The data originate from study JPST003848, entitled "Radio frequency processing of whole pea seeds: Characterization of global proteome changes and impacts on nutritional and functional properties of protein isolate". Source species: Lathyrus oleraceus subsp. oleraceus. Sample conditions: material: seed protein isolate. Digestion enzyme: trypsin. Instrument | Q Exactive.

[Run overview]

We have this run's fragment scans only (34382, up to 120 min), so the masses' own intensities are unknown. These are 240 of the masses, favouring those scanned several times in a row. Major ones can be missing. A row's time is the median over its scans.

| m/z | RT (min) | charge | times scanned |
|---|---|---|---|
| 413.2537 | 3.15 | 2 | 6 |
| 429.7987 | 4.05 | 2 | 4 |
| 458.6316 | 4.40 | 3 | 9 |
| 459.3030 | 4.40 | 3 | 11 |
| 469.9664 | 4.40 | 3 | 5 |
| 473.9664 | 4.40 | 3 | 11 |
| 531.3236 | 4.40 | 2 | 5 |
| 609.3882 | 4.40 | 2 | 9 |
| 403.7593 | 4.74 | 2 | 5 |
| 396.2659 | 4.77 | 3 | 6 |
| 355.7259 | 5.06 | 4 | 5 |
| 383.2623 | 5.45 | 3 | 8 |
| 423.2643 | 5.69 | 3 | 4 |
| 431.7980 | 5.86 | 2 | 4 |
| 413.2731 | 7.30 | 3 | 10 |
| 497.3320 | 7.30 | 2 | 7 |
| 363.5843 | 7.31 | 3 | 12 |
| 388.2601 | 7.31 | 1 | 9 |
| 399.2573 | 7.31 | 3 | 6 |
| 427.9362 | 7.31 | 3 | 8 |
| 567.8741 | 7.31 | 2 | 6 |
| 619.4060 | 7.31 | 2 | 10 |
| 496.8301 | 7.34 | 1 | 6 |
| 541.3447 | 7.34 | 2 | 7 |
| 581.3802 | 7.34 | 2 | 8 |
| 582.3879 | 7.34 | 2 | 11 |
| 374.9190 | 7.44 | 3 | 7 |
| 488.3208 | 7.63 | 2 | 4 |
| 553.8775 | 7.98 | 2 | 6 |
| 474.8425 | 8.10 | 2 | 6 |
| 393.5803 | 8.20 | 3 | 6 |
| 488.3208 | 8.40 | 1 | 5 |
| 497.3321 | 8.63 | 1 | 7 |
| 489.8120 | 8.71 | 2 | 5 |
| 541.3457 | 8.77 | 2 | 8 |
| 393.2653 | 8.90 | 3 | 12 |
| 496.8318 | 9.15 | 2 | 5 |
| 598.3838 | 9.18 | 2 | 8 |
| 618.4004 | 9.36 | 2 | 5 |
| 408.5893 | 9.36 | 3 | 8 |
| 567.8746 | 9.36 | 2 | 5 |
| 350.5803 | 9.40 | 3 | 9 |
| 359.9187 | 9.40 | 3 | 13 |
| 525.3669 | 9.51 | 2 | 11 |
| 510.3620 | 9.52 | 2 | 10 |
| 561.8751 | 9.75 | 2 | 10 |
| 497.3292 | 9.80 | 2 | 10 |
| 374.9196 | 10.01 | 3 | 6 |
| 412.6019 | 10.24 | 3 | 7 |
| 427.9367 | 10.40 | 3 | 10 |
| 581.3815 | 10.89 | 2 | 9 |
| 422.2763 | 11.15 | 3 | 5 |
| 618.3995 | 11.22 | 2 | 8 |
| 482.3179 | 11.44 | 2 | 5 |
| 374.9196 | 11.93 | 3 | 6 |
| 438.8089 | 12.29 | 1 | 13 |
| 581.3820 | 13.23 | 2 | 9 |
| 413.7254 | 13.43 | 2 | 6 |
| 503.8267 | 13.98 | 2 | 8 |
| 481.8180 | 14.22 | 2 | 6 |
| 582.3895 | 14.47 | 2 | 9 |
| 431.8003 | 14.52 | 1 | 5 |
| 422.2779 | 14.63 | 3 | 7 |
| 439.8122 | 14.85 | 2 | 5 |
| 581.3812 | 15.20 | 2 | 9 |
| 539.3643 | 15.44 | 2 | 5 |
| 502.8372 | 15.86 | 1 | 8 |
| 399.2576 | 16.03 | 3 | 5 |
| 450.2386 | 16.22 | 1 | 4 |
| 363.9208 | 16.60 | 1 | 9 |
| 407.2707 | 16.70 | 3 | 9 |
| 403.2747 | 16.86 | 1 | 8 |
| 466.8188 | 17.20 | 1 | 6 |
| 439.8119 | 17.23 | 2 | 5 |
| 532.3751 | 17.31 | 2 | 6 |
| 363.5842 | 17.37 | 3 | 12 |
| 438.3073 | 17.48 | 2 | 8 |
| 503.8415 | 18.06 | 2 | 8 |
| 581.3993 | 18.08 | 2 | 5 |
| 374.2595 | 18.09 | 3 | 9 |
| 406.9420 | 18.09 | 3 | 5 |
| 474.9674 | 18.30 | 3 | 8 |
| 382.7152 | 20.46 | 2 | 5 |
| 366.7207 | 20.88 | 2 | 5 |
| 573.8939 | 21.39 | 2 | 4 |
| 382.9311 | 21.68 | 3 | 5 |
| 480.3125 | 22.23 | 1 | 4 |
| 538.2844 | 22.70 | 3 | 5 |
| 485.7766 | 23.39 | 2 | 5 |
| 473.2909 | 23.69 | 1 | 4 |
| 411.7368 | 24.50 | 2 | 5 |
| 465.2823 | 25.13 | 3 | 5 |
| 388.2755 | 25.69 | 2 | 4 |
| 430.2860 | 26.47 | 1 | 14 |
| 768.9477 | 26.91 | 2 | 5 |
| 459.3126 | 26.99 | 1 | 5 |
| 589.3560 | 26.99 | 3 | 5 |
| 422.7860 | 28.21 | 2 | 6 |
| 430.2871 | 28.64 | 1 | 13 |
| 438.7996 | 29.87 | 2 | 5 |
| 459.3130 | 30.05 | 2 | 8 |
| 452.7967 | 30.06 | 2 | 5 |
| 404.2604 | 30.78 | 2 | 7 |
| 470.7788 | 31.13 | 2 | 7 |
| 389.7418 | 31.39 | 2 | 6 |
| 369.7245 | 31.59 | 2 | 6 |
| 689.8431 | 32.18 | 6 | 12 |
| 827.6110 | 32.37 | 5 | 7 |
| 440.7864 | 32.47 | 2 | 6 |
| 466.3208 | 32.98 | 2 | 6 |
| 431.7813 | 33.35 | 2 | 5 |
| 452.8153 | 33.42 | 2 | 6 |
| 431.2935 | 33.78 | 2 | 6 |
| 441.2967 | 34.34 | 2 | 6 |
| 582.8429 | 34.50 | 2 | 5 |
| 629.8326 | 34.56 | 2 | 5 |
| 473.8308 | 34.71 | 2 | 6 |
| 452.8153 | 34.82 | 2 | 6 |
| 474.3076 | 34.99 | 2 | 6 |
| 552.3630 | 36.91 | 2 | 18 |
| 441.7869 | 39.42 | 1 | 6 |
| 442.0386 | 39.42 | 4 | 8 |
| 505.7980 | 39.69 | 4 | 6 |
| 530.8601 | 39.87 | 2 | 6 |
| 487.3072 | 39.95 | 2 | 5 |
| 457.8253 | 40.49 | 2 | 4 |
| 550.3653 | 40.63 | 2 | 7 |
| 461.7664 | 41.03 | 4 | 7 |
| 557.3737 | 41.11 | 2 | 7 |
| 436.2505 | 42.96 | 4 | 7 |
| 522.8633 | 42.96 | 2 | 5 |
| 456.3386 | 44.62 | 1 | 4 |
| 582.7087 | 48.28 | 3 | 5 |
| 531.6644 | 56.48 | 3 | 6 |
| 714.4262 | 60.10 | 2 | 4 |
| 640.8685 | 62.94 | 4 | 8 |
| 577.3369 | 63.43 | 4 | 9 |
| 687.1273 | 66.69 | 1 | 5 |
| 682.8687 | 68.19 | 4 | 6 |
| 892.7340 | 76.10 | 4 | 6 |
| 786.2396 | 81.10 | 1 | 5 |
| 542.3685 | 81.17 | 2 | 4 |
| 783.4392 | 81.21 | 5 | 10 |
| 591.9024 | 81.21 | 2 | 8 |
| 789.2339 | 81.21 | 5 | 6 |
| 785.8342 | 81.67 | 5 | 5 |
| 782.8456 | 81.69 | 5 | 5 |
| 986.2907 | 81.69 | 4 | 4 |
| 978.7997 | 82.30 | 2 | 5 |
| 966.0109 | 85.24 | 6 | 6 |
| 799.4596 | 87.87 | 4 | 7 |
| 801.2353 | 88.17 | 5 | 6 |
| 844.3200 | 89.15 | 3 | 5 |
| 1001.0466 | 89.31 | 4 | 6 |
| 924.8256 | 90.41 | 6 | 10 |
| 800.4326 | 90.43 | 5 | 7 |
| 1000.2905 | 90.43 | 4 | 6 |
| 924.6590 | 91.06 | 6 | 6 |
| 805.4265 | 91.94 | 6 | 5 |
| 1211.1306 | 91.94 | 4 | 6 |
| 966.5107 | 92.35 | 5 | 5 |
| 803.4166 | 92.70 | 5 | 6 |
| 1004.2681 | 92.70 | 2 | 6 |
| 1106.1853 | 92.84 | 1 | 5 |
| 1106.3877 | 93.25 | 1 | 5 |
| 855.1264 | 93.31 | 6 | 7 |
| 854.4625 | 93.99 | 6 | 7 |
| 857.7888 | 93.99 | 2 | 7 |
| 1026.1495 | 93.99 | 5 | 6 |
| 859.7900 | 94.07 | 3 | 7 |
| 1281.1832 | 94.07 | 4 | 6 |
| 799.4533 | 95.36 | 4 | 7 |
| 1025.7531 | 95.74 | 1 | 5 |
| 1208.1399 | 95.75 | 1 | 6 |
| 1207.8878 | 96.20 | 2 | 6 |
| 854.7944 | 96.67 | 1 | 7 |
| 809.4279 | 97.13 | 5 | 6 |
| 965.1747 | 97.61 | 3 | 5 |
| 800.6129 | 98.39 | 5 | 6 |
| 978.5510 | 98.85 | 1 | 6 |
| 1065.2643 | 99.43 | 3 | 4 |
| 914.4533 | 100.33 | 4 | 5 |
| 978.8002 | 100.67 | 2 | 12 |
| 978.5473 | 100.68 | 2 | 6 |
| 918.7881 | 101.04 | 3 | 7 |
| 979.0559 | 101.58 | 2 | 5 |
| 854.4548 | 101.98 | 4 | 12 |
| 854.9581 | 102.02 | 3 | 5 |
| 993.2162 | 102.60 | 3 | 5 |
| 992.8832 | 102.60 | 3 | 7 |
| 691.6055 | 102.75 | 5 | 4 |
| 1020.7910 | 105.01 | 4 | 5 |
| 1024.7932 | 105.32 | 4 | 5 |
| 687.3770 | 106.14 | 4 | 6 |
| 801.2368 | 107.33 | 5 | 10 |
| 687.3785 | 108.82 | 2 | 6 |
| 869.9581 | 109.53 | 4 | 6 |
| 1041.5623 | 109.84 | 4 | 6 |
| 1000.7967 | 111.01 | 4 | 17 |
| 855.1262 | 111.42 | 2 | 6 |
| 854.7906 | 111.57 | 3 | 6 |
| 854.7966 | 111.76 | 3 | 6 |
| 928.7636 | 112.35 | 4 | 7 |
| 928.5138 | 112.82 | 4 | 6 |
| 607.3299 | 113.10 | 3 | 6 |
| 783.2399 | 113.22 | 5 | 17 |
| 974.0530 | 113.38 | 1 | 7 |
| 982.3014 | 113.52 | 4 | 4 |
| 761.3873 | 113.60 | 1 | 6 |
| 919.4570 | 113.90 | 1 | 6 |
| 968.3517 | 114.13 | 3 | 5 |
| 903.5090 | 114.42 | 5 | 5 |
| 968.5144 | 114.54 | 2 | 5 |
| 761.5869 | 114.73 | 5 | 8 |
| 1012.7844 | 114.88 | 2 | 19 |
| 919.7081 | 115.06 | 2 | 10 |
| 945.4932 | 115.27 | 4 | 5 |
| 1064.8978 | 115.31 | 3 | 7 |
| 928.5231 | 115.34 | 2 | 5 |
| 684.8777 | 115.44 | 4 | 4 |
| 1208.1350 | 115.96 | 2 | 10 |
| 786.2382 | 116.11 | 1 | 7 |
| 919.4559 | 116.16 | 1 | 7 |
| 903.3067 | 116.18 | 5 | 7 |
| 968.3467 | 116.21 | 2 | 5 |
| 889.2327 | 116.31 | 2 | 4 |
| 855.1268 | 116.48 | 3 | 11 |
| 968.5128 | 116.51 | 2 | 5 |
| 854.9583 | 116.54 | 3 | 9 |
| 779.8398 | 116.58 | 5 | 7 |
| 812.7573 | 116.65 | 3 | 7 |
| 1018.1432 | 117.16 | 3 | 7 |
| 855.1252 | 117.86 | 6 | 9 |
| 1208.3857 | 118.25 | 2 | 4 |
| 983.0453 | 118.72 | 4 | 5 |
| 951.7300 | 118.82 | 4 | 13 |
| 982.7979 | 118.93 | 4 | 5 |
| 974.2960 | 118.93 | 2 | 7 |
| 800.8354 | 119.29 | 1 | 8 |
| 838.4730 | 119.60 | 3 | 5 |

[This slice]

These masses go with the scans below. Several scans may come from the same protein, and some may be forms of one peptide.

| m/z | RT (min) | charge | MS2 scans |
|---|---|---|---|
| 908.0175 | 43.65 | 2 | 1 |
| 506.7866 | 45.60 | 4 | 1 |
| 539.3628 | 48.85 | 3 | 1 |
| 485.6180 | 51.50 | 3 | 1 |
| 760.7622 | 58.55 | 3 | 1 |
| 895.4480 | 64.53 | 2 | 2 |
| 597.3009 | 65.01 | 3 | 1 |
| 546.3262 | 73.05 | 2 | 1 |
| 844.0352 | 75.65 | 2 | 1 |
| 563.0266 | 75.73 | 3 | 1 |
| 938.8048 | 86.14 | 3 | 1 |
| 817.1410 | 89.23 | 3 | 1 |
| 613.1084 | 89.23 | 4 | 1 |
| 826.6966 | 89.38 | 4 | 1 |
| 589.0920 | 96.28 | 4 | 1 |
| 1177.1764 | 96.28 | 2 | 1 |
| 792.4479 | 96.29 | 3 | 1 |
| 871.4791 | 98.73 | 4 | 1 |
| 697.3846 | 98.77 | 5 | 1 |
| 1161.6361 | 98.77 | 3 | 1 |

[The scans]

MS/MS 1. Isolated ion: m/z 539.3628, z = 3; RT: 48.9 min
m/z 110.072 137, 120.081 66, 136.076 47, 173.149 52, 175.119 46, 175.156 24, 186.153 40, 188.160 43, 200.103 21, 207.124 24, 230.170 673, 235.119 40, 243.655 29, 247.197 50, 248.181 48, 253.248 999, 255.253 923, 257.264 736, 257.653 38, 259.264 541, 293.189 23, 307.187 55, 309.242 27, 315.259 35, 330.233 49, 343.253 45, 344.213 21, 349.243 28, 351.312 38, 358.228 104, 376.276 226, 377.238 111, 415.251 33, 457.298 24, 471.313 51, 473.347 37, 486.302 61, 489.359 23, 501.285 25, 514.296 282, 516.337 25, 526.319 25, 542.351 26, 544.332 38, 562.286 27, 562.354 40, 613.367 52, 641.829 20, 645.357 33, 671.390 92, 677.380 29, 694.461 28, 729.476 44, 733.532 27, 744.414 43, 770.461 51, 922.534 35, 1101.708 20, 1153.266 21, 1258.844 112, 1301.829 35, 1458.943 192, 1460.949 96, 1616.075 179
What it could be:
1) (+229.16)-QLAEVLK(+229.16)K(+229.16): high
Ions assigned: {"tag ion": 230.170, "y1": 376.276, "prec": 1616.075, "y7": 1258.844, "b1": 358.228, "b4": 671.390, "b2": 471.313, "b5": 770.461, "a1": 330.233, "y4^2+": 473.347, "y2": 733.532, "b3": 542.351}

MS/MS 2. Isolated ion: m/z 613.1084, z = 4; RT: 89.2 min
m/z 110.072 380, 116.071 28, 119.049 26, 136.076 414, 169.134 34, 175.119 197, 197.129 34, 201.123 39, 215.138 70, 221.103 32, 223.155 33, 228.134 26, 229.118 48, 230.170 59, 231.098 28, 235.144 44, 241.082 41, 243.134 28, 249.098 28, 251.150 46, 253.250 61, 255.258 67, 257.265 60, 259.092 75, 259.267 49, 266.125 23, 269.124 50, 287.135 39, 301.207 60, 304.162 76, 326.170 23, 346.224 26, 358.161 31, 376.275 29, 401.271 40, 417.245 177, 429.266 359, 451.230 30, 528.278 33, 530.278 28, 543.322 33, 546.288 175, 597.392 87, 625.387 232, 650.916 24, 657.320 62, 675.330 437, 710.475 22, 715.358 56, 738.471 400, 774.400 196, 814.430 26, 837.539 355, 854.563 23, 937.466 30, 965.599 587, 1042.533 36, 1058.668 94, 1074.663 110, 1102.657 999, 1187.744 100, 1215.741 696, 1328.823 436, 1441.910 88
What it could be:
1) (+229.16)-AQPVLVQHLLLAYVEEIER: very high
Ions assigned: {"b8": 1102.657, "b9": 1215.741, "b7": 965.599, "y5": 675.330, "b10": 1328.823, "immonium Y": 136.076, "b5": 738.471, "immonium H": 110.072, "b2": 429.266, "b6": 837.539, "b4": 625.387, "y1": 175.119, "y6": 774.400, "y3": 417.245, "y4": 546.288, "a8": 1074.663, "a9": 1187.744, "b11": 1441.910, "a4": 597.392, "y2": 304.162, "int EE": 259.092, "int EI-CO": 215.138, "y5-H2O": 657.320, "b1": 301.207, "tag ion": 230.170, "int VE": 229.118, "int HL": 251.150, "int EE-H2O": 241.082, "a2": 401.271, "y2-NH3": 287.135, "int VE-CO": 201.123, "int PV-CO": 169.134, "int PV": 197.129, "int HL-CO": 223.155, "b8-NH3^2+": 543.322, "y4-H2O": 528.278, "int VEE": 358.161, "y7": 937.466, "int EE-CO": 231.098, "int EI": 243.134, "int VQ": 228.134, "int QH": 266.125, "a5": 710.475}

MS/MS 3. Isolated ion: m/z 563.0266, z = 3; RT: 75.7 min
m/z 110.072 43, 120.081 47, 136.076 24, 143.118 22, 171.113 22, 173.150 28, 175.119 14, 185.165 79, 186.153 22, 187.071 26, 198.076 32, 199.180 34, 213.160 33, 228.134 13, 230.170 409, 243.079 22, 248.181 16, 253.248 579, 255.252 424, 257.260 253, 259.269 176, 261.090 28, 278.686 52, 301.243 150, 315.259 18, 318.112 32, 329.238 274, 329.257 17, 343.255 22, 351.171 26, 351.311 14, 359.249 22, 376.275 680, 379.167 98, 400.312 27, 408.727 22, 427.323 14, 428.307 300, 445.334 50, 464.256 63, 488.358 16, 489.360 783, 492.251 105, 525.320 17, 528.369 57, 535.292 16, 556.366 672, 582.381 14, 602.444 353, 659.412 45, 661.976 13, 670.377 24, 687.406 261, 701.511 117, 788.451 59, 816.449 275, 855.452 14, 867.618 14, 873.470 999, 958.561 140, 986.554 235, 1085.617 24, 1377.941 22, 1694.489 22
What it could be:
1) (+229.16)-VVQMEGLVILK(+229.16): very high
Ions assigned: {"b6": 873.470, "y2": 489.360, "y1": 376.275, "b3": 556.366, "tag ion": 230.170, "y3": 602.444, "b2": 428.307, "b5": 816.449, "b1": 329.238, "b4": 687.406, "b7": 986.554, "a1": 301.243, "a7": 958.561, "y4": 701.511, "int LV-CO": 185.165, "a5": 788.451, "a3": 528.369, "a4": 659.412, "int LV": 213.160, "int MEG": 318.112, "int ME": 261.090, "a2": 400.312, "int EG": 187.071, "b8": 1085.617, "b4-NH3": 670.377, "int GL-CO": 143.118, "int GL": 171.113, "int ME-H2O": 243.079, "y1-NH3": 359.249, "b6-H2O": 855.452, "int VQ": 228.134}

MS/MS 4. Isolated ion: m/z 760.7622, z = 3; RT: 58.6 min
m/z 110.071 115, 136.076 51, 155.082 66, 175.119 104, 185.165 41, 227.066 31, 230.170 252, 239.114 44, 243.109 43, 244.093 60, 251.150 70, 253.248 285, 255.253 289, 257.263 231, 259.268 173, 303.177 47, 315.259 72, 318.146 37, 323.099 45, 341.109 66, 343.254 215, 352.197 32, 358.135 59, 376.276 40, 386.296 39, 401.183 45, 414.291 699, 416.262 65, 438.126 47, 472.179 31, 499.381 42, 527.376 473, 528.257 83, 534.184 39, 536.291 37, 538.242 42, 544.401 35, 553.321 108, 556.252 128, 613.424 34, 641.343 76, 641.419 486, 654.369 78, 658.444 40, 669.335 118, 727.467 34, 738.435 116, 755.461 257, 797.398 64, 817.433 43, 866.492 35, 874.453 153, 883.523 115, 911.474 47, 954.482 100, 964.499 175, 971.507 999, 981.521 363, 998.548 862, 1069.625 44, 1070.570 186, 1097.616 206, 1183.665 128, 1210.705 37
What it could be:
1) (+229.16)-LALNNQDVIVPGYTHLQR: very high
Ions assigned: {"y8": 971.507, "b7": 998.548, "b2": 414.291, "b4": 641.419, "b3": 527.376, "b7-NH3": 981.521, "b5": 755.461, "tag ion": 230.170, "b1": 343.254, "b8": 1097.616, "y9": 1070.570, "y7": 874.453, "y10": 1183.665, "int PGYTH": 556.252, "int PGYTHL": 669.335, "b5-NH3": 738.435, "b6": 883.523, "immonium H": 110.071, "y4": 553.321, "y1": 175.119, "y8-NH3": 954.482, "y5": 654.369, "a1": 315.259, "int HL": 251.150, "int PG": 155.082, "y3": 416.262, "int QD": 244.093, "int NQD": 358.135, "immonium Y": 136.076, "y2": 303.177, "a8": 1069.625, "int TH": 239.114, "y6": 817.433, "int NQ": 243.109, "a3": 499.381, "a2": 386.296, "int PGY": 318.146, "y4-NH3": 536.291, "b9": 1210.705, "b6-NH3": 866.492, "a5": 727.467, "a4": 613.424, "int THL": 352.197, "int NNQD": 472.179}

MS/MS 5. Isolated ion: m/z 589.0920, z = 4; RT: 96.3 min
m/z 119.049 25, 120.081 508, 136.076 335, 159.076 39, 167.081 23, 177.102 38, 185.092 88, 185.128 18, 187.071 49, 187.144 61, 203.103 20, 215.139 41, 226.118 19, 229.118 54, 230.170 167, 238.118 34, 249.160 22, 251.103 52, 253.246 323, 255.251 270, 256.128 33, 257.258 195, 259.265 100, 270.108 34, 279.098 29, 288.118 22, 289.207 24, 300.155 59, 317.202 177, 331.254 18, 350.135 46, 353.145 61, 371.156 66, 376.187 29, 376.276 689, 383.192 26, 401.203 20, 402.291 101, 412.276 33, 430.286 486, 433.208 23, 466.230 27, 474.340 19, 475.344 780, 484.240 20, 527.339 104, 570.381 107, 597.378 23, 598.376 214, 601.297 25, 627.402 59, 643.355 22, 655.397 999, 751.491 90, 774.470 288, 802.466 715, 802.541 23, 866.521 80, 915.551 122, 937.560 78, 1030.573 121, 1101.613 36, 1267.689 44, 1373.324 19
What it could be:
1) (+229.16)-SLPAGFLDATTLADYLVK(+229.16): very high
Ions assigned: {"b5": 655.397, "y2": 475.344, "b6": 802.466, "y1": 376.276, "immonium F": 120.081, "b2": 430.286, "immonium Y": 136.076, "a6": 774.470, "b4": 598.376, "b1": 317.202, "tag ion": 230.170, "b7": 915.551, "b8": 1030.573, "a4": 570.381, "b3": 527.339, "a2": 402.291, "y4": 751.491, "int TT-H2O": 185.092, "y5": 866.521, "y6": 937.560, "int TL-CO": 187.144, "a5": 627.402, "int LDA": 300.155, "int LD": 229.118, "int DY-CO": 251.103, "int DA": 187.071, "int ADY": 350.135, "int TL": 215.139, "int DA-CO": 159.076, "b9": 1101.613, "int DAT-H2O": 270.108, "b2-H2O": 412.276, "int FLD": 376.187, "int DY": 279.098, "int PAGFLD": 601.297, "a1": 289.207, "int GFLD": 433.208, "int DAT": 288.118, "int LDAT": 401.203, "int TT": 203.103, "int PAG": 226.118, "int LA": 185.128}

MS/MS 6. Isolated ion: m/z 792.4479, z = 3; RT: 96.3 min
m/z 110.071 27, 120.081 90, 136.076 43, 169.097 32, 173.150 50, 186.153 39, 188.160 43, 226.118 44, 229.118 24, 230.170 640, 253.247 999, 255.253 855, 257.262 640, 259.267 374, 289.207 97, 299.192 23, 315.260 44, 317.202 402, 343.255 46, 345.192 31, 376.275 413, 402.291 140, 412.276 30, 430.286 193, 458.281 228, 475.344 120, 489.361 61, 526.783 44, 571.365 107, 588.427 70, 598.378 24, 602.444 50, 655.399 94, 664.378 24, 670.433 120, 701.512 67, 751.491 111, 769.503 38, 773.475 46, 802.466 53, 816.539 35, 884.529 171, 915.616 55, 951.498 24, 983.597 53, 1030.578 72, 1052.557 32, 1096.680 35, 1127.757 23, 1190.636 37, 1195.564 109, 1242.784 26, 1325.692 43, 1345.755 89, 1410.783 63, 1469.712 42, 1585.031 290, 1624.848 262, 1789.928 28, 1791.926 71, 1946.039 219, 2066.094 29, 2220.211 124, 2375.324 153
Against scan 5, this peptide measures about 21.98 Da heavier. Recurring here: scan 5's b1, b2, b4, b5, b6, y1, y2 and y4. Moved by the same mass: scan 5's b8 to 1052.557.
What it could be:
1) (+229.16)-SLPAGFLDATTLADYLVK(+229.16) plus a sodium ion in place of a proton (+21.982 Da), site not determined: high
Ions assigned: {"tag ion": 230.170, "y1": 376.275, "b1": 317.202, "b14": 1624.848, "y16": 1946.039, "b2": 430.286, "prec": 2375.324, "a2": 402.291, "y2": 475.344, "y4": 751.491, "a1": 289.207, "b5": 655.399, "immonium F": 120.081, "y3": 588.427, "b6": 802.466, "int PAG": 226.118, "immonium Y": 136.076, "b11": 1325.692, "b8": 1052.557, "b2-H2O": 412.276, "b4": 598.378}

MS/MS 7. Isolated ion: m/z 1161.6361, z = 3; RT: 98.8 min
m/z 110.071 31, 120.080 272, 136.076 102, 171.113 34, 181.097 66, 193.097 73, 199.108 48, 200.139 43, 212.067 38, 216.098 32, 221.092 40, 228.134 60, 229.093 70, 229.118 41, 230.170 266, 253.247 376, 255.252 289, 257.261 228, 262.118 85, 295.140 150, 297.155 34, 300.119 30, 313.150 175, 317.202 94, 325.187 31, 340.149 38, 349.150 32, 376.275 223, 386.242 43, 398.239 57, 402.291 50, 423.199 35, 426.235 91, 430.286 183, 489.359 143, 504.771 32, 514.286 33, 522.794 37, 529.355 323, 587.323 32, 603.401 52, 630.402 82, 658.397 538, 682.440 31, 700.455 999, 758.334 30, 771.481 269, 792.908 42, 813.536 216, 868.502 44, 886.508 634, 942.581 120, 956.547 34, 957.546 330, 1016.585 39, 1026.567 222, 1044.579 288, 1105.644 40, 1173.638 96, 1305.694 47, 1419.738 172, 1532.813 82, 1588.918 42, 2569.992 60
What it could be:
1) (+229.16)-SLVELDASFNNLSYLPTNIGYELPNLK(+229.16): very high
Ions assigned: {"y4": 700.455, "b6": 886.508, "b4": 658.397, "b7": 957.546, "b3": 529.355, "b8": 1044.579, "immonium F": 120.080, "b5": 771.481, "tag ion": 230.170, "y1": 376.275, "b8-H2O": 1026.567, "y5": 813.536, "b2": 430.286, "int PTN": 313.150, "b11": 1419.738, "int PTN-H2O": 295.140, "y2": 489.359, "y6": 942.581, "immonium Y": 136.076, "b9-H2O": 1173.638, "b1": 317.202, "int LPTN": 426.235, "int FN": 262.118, "b12": 1532.813, "a4": 630.402, "int GY-CO": 193.097, "int NN": 229.093, "int PT-H2O": 181.097, "int NL": 228.134, "y3": 603.401, "a2": 402.291, "int PT": 199.108, "b10": 1305.694, "b6-H2O": 868.502, "int NL-CO": 200.139, "int VE": 229.118, "int GY": 221.092, "y7": 1105.644, "a8": 1016.585, "int IG": 171.113, "int SFN": 349.150, "int TN": 216.098, "y4-H2O": 682.440, "int LPN": 325.187}

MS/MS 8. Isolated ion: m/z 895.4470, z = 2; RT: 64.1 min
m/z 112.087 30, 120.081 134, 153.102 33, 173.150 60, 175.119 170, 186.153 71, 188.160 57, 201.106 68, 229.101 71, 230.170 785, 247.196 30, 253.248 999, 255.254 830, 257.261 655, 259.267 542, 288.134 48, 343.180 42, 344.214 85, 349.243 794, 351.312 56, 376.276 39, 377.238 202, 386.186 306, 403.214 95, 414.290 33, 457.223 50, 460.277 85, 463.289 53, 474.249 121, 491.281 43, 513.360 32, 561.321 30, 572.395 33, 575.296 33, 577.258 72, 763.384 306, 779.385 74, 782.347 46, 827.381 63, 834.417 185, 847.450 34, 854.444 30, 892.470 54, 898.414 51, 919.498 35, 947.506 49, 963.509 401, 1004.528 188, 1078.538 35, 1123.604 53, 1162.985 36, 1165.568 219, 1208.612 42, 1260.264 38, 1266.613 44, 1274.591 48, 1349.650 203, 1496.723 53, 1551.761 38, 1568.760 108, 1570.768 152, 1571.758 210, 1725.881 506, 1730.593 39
What it could be:
1) (+229.16)-FM(+15.99)TSDALGFTAPMR: very high
Ions assigned: {"a1": 349.243, "tag ion": 230.170, "y9": 963.509, "b5-CH4SO": 763.384, "y3-NH3": 386.186, "y11": 1165.568, "y13-CH4SO": 1349.650, "b1": 377.238, "b8-CH4SO": 1004.528, "b6-CH4SO": 834.417, "y1": 175.119, "immonium F": 120.081, "y4": 474.249, "y3": 403.214, "b2-CH4SO": 460.277, "y7": 779.385, "b5": 827.381, "y8": 892.470, "b6": 898.414, "y4-NH3": 457.223, "b7-CH4SO": 947.506, "y12": 1266.613, "b13-CH4SO": 1551.761, "y10": 1078.538, "y5": 575.296, "b3-CH4SO": 561.321, "immonium R-NH3": 112.087}

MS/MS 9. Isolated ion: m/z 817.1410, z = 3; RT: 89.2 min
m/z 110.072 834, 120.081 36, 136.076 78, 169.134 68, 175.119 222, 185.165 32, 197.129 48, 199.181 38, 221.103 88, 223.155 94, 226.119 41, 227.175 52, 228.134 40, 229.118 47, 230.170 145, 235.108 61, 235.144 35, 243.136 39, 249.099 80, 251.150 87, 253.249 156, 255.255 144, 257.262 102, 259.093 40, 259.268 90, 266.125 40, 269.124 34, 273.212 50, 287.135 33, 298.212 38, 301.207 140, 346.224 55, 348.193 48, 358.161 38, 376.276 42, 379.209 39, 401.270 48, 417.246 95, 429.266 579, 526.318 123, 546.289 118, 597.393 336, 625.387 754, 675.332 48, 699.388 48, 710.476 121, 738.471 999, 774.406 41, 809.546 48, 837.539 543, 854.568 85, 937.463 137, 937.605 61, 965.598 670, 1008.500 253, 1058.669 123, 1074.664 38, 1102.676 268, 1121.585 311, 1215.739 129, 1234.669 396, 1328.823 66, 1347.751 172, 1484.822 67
Same neutral mass as scan 2, in a different charge state and at about the same time. Shared peaks include scan 2's b9, b10, y1, y3, y4, y5, y6 and y7.
What it could be:
1) (+229.16)-AQPVLVQHLLLAYVEEIER: very high
Ions assigned: {"b5": 738.471, "immonium H": 110.072, "b4": 625.387, "b7": 965.598, "b2": 429.266, "b6": 837.539, "y10": 1234.669, "a4": 597.393, "y9": 1121.585, "y8": 1008.500, "y1": 175.119, "y11": 1347.751, "tag ion": 230.170, "b1": 301.207, "y7": 937.463, "b9": 1215.739, "b3": 526.318, "a5": 710.476, "y4": 546.289, "y3": 417.246, "int HL-CO": 223.155, "int HL": 251.150, "immonium Y": 136.076, "int PV-CO": 169.134, "y12": 1484.822, "b10": 1328.823, "a7": 937.605, "int AY": 235.108, "int LL": 227.175, "a1": 273.212, "int LAY": 348.193, "y5": 675.332, "a6": 809.546, "a2": 401.270, "int PV": 197.129, "int VE": 229.118, "int QP": 226.119, "y6": 774.406, "int QH": 266.125, "int EE": 259.093, "int VQ": 228.134, "int QHL": 379.209, "int EI": 243.136, "int VEE": 358.161, "int LL-CO": 199.181, "int LLA": 298.212, "y2-NH3": 287.135}

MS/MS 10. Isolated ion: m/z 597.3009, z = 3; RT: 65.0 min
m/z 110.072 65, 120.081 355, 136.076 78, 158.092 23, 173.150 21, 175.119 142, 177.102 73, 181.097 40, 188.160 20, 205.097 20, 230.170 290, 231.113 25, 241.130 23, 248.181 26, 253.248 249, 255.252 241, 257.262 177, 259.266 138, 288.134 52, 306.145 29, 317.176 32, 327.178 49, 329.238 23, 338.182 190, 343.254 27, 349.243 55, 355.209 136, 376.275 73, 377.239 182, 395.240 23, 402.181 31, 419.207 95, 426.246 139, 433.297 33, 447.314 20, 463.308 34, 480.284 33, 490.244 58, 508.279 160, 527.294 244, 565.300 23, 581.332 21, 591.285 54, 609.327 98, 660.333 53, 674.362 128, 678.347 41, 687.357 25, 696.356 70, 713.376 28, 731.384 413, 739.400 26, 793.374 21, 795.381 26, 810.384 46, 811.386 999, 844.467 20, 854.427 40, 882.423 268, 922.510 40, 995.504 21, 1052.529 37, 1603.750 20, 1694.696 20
What it could be:
1) (+229.16)-FMTSDALGFTAPM(+15.99)R: very high
Ions assigned: {"b5": 811.386, "y7-CH4SO": 731.384, "immonium F": 120.081, "tag ion": 230.170, "b6": 882.423, "y5-CH4SO": 527.294, "b1": 377.239, "b2": 508.279, "y1": 175.119, "y4-CH4SO": 426.246, "y3-CH4SO": 355.209, "y6-CH4SO": 674.362, "b3": 609.327, "y3": 419.207, "int GF-CO": 177.102, "b4": 696.356, "y4": 490.244, "a1": 349.243, "int GFT-H2O": 288.134, "b4-H2O": 678.347, "a6": 854.427, "b8": 1052.529, "a2": 480.284, "y3-NH3": 402.181, "int GFT": 306.145, "y7": 795.381, "y1-NH3": 158.092, "a3": 581.332, "b5-H2O": 793.374, "b7": 995.504, "y8-CH4SO": 844.467, "int GF": 205.097}

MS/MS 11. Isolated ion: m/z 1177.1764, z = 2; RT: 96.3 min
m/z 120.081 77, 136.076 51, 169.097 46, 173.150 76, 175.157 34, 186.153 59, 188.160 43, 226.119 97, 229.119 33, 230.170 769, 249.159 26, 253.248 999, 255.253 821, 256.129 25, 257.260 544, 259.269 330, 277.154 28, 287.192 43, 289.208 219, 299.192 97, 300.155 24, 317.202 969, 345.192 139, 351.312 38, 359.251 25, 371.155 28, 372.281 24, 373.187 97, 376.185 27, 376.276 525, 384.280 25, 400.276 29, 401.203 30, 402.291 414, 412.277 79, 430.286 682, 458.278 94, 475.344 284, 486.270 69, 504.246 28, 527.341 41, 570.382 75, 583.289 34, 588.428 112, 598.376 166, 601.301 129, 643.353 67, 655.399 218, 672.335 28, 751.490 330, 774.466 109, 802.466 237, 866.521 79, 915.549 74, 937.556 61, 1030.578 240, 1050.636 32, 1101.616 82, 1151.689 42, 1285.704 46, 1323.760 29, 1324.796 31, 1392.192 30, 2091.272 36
The same neutral mass as scan 5, at another charge and at about the same time. The peaks in common include scan 5's b7, b8, b9, y1, y2, y4, y5 and y6.
What it could be:
1) (+229.16)-SLPAGFLDATTLADYLVK(+229.16): very high
Ions assigned: {"b1": 317.202, "tag ion": 230.170, "b2": 430.286, "y1": 376.276, "a2": 402.291, "y4": 751.490, "y2": 475.344, "b8": 1030.578, "b6": 802.466, "a1": 289.208, "b5": 655.399, "b4": 598.376, "int PAGFLD": 601.301, "y3": 588.428, "a6": 774.466, "int PAG": 226.119, "int PAGF": 373.187, "b9": 1101.616, "b2-H2O": 412.277, "y5": 866.521, "immonium F": 120.081, "a4": 570.382, "b7": 915.549, "int PAGFL": 486.270, "y6": 937.556, "immonium Y": 136.076, "b11-H2O": 1285.704, "int PA": 169.097, "y8": 1151.689, "b3": 527.341, "int LD": 229.119, "y7": 1050.636, "int LDAT": 401.203, "y10": 1323.760, "int YL": 277.154, "int FLD": 376.185, "int YL-CO": 249.159, "y1-NH3": 359.251, "int LDA": 300.155}

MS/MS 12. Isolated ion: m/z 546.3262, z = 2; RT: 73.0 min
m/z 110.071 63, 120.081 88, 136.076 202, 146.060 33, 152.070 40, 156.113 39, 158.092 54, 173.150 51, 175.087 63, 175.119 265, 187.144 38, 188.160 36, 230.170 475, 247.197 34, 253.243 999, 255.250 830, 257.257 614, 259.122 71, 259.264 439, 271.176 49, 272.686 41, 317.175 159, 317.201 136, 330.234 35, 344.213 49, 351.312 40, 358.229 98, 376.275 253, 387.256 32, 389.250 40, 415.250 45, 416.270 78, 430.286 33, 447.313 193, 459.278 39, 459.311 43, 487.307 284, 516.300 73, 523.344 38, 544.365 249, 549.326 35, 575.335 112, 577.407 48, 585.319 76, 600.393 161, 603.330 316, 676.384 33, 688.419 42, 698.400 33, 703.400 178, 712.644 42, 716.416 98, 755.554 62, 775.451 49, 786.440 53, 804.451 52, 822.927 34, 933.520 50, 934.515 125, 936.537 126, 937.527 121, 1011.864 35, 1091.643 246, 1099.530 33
What it could be:
1) [+229.1629]-SVALCTLR: high
Ions assigned: {"tag ion": 230.170, "b3": 487.307, "y1": 175.119, "prec": 1091.643, "b5": 703.400, "b4": 600.393, "b1": 317.201, "b2": 416.270, "y1-NH3": 158.092, "b6-H2O": 786.440, "b6": 804.451, "y7": 775.451, "y2-NH3": 271.176, "a3": 459.311, "y3": 389.250, "y6": 676.384}

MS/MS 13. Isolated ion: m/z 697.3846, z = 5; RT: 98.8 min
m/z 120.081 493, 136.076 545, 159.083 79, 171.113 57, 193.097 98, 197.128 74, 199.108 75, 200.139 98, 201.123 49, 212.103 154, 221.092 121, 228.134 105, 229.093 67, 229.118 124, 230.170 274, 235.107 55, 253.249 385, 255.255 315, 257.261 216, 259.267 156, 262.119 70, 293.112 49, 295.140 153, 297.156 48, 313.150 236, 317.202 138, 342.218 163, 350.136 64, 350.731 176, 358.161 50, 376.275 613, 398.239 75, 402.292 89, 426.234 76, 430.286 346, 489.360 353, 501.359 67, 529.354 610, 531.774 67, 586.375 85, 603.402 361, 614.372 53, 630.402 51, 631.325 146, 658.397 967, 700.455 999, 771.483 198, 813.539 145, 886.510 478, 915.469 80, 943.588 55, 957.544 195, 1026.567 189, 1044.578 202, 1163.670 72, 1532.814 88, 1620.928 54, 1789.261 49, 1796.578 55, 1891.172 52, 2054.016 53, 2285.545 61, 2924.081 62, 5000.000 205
The same neutral mass as scan 7, at another charge and at about the same time. Shared peaks include scan 7's b7, b8, b12, y1, y2, y3, y4 and y5.
What it could be:
1) (+229.16)-SLVELDASFNNLSYLPTNIGYELPNLK(+229.16): very high
Ions assigned: {"y4": 700.455, "b4": 658.397, "y1": 376.275, "b3": 529.354, "immonium Y": 136.076, "immonium F": 120.081, "b6": 886.510, "y3": 603.402, "y2": 489.360, "b2": 430.286, "tag ion": 230.170, "int PTN": 313.150, "b8": 1044.578, "b5": 771.483, "b7": 957.544, "b8-H2O": 1026.567, "y4^2+": 350.731, "y4-NH3^2+": 342.218, "int PN": 212.103, "int PTN-H2O": 295.140, "y5": 813.539, "b1": 317.202, "int VE": 229.118, "int GY": 221.092, "int NL": 228.134, "int GY-CO": 193.097, "int NL-CO": 200.139, "a2": 402.292, "b12": 1532.814, "y3-NH3": 586.375, "int LPTN": 426.234, "int PT": 199.108, "int FN": 262.119, "int NN": 229.093, "a3": 501.359, "int GYE": 350.136, "int IG": 171.113, "int SF": 235.107, "a4": 630.402, "int ELD": 358.161, "int LS": 201.123, "int YE": 293.112}

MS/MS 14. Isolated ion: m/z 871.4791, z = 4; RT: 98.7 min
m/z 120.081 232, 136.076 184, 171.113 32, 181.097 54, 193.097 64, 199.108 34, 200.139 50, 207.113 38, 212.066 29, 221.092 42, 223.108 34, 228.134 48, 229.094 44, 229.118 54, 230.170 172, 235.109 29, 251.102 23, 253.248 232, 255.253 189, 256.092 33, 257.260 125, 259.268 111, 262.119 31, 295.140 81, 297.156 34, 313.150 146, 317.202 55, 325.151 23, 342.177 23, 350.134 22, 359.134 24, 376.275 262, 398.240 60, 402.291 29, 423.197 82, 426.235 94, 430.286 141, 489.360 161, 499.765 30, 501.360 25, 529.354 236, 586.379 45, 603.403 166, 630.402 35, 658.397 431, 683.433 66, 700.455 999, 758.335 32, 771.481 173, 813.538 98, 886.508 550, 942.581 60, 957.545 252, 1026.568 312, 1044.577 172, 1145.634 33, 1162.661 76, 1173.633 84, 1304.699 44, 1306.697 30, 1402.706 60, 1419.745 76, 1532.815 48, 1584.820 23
Same neutral mass as scan 13, at another charge and at about the same time. Recurring here: scan 13's b7, b8, b12, y1, y2, y3, y4 and y5.
What it could be:
1) (+229.16)-SLVELDASFNNLSYLPTNIGYELPNLK(+229.16): very high
Ions assigned: {"y4": 700.455, "b6": 886.508, "b4": 658.397, "b8-H2O": 1026.568, "y1": 376.275, "b7": 957.545, "b3": 529.354, "immonium F": 120.081, "immonium Y": 136.076, "b5": 771.481, "tag ion": 230.170, "b8": 1044.577, "y3": 603.403, "y2": 489.360, "int PTN": 313.150, "b2": 430.286, "y5": 813.538, "int LPTN": 426.235, "b9-H2O": 1173.633, "int PTN-H2O": 295.140, "y8": 1162.661, "y4-NH3": 683.433, "int GY-CO": 193.097, "b11-NH3": 1402.706, "y6": 942.581, "b1": 317.202, "int VE": 229.118, "int PT-H2O": 181.097, "int NL-CO": 200.139, "int NL": 228.134, "b12": 1532.815, "y3-NH3": 586.379, "int NN": 229.094, "int GY": 221.092, "int SF-CO": 207.113, "a4": 630.402, "int PT": 199.108, "int SY-CO": 223.108, "y8-NH3": 1145.634, "int IG": 171.113, "int FN": 262.119, "int SF": 235.109, "a2": 402.291, "a3": 501.360, "int NNL": 342.177, "int SY": 251.102, "int GYE": 350.134}

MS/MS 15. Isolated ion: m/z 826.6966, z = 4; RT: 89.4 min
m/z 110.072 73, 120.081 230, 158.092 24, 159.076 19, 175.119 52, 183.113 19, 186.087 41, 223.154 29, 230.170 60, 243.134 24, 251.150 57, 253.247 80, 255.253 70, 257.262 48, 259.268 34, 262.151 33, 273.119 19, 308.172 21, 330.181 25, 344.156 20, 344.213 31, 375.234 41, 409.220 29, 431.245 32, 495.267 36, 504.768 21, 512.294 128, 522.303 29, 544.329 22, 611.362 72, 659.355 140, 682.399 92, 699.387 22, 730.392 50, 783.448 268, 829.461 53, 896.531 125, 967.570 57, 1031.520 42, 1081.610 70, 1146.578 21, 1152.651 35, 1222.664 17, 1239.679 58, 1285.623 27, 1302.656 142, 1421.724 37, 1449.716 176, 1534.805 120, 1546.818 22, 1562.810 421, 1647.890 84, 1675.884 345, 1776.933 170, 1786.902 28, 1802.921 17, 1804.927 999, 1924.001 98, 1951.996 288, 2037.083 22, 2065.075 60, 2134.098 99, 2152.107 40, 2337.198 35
What it could be:
1) (+229.16)-NSIDAVSDRDFLLEFLSANAITAVHLSR: very high
Ions assigned: {"b14": 1804.927, "b12": 1562.810, "b13": 1675.884, "b15": 1951.996, "y7": 783.448, "immonium F": 120.081, "b11": 1449.716, "a14": 1776.933, "b10": 1302.656, "b4": 659.355, "y4": 512.294, "y8": 896.531, "a12": 1534.805, "b17-H2O": 2134.098, "a15": 1924.001, "y6": 682.399, "a13": 1647.890, "immonium H": 110.072, "y5": 611.362, "y10": 1081.610, "b16": 2065.075, "tag ion": 230.170, "y12": 1239.679, "int HL": 251.150, "y9": 967.570, "b6": 829.461, "y1": 175.119, "b5": 730.392, "b8": 1031.520, "int AN": 186.087, "y3": 375.234, "b17": 2152.107, "a11": 1421.724, "y4-NH3": 495.267, "y11": 1152.651, "b19": 2337.198, "y2": 262.151, "b2": 431.245, "b1": 344.213, "int TAVH": 409.220, "int HL-CO": 223.154, "b14-H2O": 1786.902, "b10-NH3": 1285.623, "y1-NH3": 158.092, "int LE": 243.134, "a16": 2037.083, "b3": 544.329, "int AVH": 308.172, "int SANA": 344.156, "int SAN": 273.119, "int SA": 159.076, "y12-NH3": 1222.664}

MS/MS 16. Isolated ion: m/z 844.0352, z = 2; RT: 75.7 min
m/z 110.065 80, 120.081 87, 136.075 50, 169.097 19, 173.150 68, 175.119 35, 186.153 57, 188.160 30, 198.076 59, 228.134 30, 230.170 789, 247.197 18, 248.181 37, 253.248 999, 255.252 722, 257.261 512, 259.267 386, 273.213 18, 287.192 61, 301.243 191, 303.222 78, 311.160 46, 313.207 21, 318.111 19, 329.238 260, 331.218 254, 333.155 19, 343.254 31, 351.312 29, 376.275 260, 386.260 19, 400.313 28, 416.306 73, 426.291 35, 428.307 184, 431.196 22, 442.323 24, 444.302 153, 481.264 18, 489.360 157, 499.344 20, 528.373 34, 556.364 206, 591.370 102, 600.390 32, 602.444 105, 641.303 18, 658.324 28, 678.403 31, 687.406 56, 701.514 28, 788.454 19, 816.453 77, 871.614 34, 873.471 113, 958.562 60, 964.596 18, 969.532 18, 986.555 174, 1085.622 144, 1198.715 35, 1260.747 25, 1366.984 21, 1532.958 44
The same neutral mass as scan 3, in a different charge state and at about the same time. Shared peaks include that scan's b5, b6, b7, b8, y1, y2, y3 and y4.
What it could be:
1) (+229.16)-VVQMEGLVILK(+229.16): very high
Ions assigned: {"tag ion": 230.170, "y1": 376.275, "b1": 329.238, "b3": 556.364, "a1": 301.243, "b2": 428.307, "b7": 986.555, "y2": 489.360, "b8": 1085.622, "b6": 873.471, "y3": 602.444, "b5": 816.453, "a7": 958.562, "b4": 687.406, "b9": 1198.715, "a3": 528.373, "y6": 871.614, "a2": 400.313, "y4": 701.514, "int MEGL": 431.196, "int MEG": 318.111, "a5": 788.454, "b7-NH3": 969.532}

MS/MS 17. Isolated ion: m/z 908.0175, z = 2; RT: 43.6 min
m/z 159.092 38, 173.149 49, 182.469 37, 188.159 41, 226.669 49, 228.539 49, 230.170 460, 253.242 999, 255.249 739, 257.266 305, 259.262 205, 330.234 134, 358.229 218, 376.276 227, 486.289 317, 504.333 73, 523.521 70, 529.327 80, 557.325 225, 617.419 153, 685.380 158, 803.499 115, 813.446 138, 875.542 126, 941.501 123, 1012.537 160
What it could be:
1) (+229.16)-QQAQQQAWLQK(+229.16): very high
Ions assigned: {"tag ion": 230.170, "b2": 486.289, "y1": 376.276, "b3": 557.325, "b1": 358.229, "b7": 1012.537, "b4": 685.380, "y3": 617.419, "b5": 813.446, "a1": 330.234, "b6": 941.501, "y4": 803.499, "a3": 529.327, "y2": 504.333, "immonium W": 159.092}

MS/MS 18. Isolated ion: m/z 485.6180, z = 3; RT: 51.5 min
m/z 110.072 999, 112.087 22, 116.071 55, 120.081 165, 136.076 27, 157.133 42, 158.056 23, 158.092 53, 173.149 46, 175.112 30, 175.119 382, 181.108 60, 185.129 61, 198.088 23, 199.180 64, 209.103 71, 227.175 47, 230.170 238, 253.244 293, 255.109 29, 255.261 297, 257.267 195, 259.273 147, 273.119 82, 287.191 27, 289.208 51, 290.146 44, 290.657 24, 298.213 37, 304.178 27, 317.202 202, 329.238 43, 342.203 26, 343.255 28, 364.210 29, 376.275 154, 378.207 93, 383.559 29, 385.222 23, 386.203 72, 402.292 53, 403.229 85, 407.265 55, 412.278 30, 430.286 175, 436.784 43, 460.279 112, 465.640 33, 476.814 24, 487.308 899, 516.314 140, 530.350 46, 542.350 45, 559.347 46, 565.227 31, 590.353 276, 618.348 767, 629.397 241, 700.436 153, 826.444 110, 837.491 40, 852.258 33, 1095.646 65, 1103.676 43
What it could be:
1) (+229.16)-SIGMHALLLDR: very high
Ions assigned: {"immonium H": 110.072, "b3": 487.308, "b4": 618.348, "y1": 175.119, "a4": 590.353, "y5": 629.397, "tag ion": 230.170, "b1": 317.202, "b2": 430.286, "y6": 700.436, "y4": 516.314, "b6": 826.444, "b5^2+": 378.207, "y3": 403.229, "y2-NH3": 273.119, "y3-NH3": 386.203, "int HA": 209.103, "int LL-CO": 199.180, "int AL": 185.129, "int HA-CO": 181.108, "a2": 402.292, "y1-NH3": 158.092, "a1": 289.208, "int LL": 227.175, "y2": 290.146, "int AL-CO": 157.133, "y7": 837.491, "int ALL": 298.213, "b2-H2O": 412.278, "int LLD": 342.203, "y3-H2O": 385.222, "immonium R-NH3": 112.087}

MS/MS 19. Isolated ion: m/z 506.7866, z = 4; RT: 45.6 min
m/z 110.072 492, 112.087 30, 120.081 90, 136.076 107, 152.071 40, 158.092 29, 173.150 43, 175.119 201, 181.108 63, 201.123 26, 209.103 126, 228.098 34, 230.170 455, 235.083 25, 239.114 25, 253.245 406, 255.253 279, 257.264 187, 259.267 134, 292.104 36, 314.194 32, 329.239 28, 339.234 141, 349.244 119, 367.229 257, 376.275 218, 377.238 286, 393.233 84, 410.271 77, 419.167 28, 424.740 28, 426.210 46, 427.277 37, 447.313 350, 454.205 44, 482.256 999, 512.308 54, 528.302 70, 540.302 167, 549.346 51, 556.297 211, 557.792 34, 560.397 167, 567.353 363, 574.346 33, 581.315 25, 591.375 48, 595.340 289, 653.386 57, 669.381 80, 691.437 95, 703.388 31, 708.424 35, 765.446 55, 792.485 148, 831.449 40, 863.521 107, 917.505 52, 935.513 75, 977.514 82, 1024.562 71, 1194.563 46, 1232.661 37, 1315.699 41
What it could be:
1) (+229.16)-HDILGSTAHATMLAK(+229.16): high
Ions assigned: {"b2": 482.256, "immonium H": 110.072, "tag ion": 230.170, "y2": 447.313, "b3": 595.340, "b1": 367.229, "y1": 376.275, "y3": 560.397, "y5": 792.485, "a1": 339.234, "int AH": 209.103, "y6": 863.521, "y4": 691.437, "b7-H2O": 935.513, "b8": 1024.562, "int AH-CO": 181.108, "b5": 765.446, "b11-H2O": 1315.699, "b10": 1232.661, "b4": 708.424, "b9^2+": 581.315}

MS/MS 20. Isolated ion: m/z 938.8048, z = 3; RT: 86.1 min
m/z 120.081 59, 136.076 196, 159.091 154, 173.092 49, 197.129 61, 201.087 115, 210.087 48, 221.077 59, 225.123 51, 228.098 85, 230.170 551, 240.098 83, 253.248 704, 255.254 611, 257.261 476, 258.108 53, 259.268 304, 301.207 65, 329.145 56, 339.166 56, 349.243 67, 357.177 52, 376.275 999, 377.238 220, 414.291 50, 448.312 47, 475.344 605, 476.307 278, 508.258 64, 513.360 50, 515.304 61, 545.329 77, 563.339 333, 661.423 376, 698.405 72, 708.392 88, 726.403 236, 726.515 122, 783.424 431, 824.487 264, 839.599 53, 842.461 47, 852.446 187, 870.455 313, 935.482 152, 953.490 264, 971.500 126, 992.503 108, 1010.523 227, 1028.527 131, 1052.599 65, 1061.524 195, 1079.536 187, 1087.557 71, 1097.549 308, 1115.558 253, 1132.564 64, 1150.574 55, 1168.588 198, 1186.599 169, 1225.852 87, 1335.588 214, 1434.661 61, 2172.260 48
What it could be:
1) [+229.1629]-FVSYGSTGSAC[+45.9877]VAEQLDYWVK[+229.1629]: high
Ions assigned: {"y1": 376.275, "y2": 475.344, "tag ion": 230.170, "b5": 783.424, "y3": 661.423, "b3": 563.339, "b6": 870.455, "b9-H2O": 1097.549, "b2": 476.307, "y4": 824.487, "b7-H2O": 953.490, "b9": 1115.558, "b4": 726.403, "b8-H2O": 1010.523, "b1": 377.238, "b11": 1335.588, "b10-H2O": 1168.588, "immonium Y": 136.076, "b6-H2O": 852.446, "b10": 1186.599, "immonium W": 159.091, "b8": 1028.527, "b7": 971.500, "int AE": 201.087, "b4-H2O": 708.392, "int EQ-H2O": 240.098, "b3-H2O": 545.329, "a4": 698.405, "a9": 1087.557, "a1": 349.243, "y6": 1052.599, "b12": 1434.661, "immonium F": 120.081, "int AEQ": 329.145, "int EQ": 258.108, "int QLD": 357.177, "int AE-CO": 173.092, "a6": 842.461, "a2": 448.312}

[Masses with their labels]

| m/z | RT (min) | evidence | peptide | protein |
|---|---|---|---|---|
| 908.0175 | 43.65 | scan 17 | (+229.16)-QQAQQQAWLQK(+229.16) | Eukaryotic translation initiation factor 3 subunit H (A0A9D4Y4D3) |
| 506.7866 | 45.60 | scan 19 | (+229.16)-HDILGSTAHATMLAK(+229.16) | argininosuccinate lyase (A0A9D5AG87) |
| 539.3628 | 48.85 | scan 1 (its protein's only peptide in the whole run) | (+229.16)-QLAEVLK(+229.16)K(+229.16) | GrpE protein homolog (A0A9D5AJ24) (rests on one peptide) |
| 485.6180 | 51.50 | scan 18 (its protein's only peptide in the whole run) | (+229.16)-SIGMHALLLDR | Haloacid dehalogenase-like hydrolase domain-containing protein 3 (A0A9D5BM27) (rests on one peptide) |
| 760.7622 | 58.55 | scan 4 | (+229.16)-LALNNQDVIVPGYTHLQR | argininosuccinate lyase (A0A9D5AG87) |
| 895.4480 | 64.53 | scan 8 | (+229.16)-FM(+15.99)TSDALGFTAPMR | argininosuccinate lyase (A0A9D5AG87) |
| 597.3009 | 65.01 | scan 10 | (+229.16)-FMTSDALGFTAPM(+15.99)R | argininosuccinate lyase (A0A9D5AG87) |
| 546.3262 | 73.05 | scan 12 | [+229.1629]-SVALCTLR | argininosuccinate lyase (A0A9D5AG87) |
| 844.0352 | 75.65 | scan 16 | (+229.16)-VVQMEGLVILK(+229.16) | Eukaryotic translation initiation factor 3 subunit H (A0A9D4Y4D3) |
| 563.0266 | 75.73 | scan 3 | (+229.16)-VVQMEGLVILK(+229.16) | Eukaryotic translation initiation factor 3 subunit H (A0A9D4Y4D3) |
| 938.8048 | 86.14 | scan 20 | [+229.1629]-FVSYGSTGSAC[+45.9877]VAEQLDYWVK[+229.1629] | argininosuccinate lyase (A0A9D5AG87) |
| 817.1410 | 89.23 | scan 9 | (+229.16)-AQPVLVQHLLLAYVEEIER | argininosuccinate lyase (A0A9D5AG87) |
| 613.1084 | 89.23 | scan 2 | (+229.16)-AQPVLVQHLLLAYVEEIER | argininosuccinate lyase (A0A9D5AG87) |
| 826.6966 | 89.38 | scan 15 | (+229.16)-NSIDAVSDRDFLLEFLSANAITAVHLSR | argininosuccinate lyase (A0A9D5AG87) |
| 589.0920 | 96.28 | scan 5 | (+229.16)-SLPAGFLDATTLADYLVK(+229.16) | argininosuccinate lyase (A0A9D5AG87) |
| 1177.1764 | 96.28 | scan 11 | (+229.16)-SLPAGFLDATTLADYLVK(+229.16) | argininosuccinate lyase (A0A9D5AG87) |
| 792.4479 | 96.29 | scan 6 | (+229.16)-SLPAGFLDATTLADYLVK(+229.16), carrying a sodium ion in place of a proton (+21.982 Da) at an undetermined site | argininosuccinate lyase (A0A9D5AG87) |
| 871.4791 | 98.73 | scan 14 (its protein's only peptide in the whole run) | (+229.16)-SLVELDASFNNLSYLPTNIGYELPNLK(+229.16) | Plant intracellular Ras-group- LRR protein 1 (A0A9D4WV31) (rests on one peptide) |
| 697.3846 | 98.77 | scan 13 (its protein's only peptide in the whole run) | (+229.16)-SLVELDASFNNLSYLPTNIGYELPNLK(+229.16) | Plant intracellular Ras-group- LRR protein 1 (A0A9D4WV31) (rests on one peptide) |
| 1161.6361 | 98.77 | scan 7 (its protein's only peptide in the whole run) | (+229.16)-SLVELDASFNNLSYLPTNIGYELPNLK(+229.16) | Plant intracellular Ras-group- LRR protein 1 (A0A9D4WV31) (rests on one peptide) |

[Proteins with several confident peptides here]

- Scans 2, 4, 5, 6, 8, 9, 10, 11, 12, 15, 19 and 20: 8 peptides of argininosuccinate lyase (KIW84_051596, A0A9D5AG87). These scans cover residues 107-121, 216-252, 284-325, 433-450, 465-472 and 508-528 of its 533 residues.
- Scans 3, 16 and 17: 2 peptides of Eukaryotic translation initiation factor 3 subunit H (KIW84_035680, A0A9D4Y4D3). These scans cover residues 49-59 and 281-291 of its 362 residues.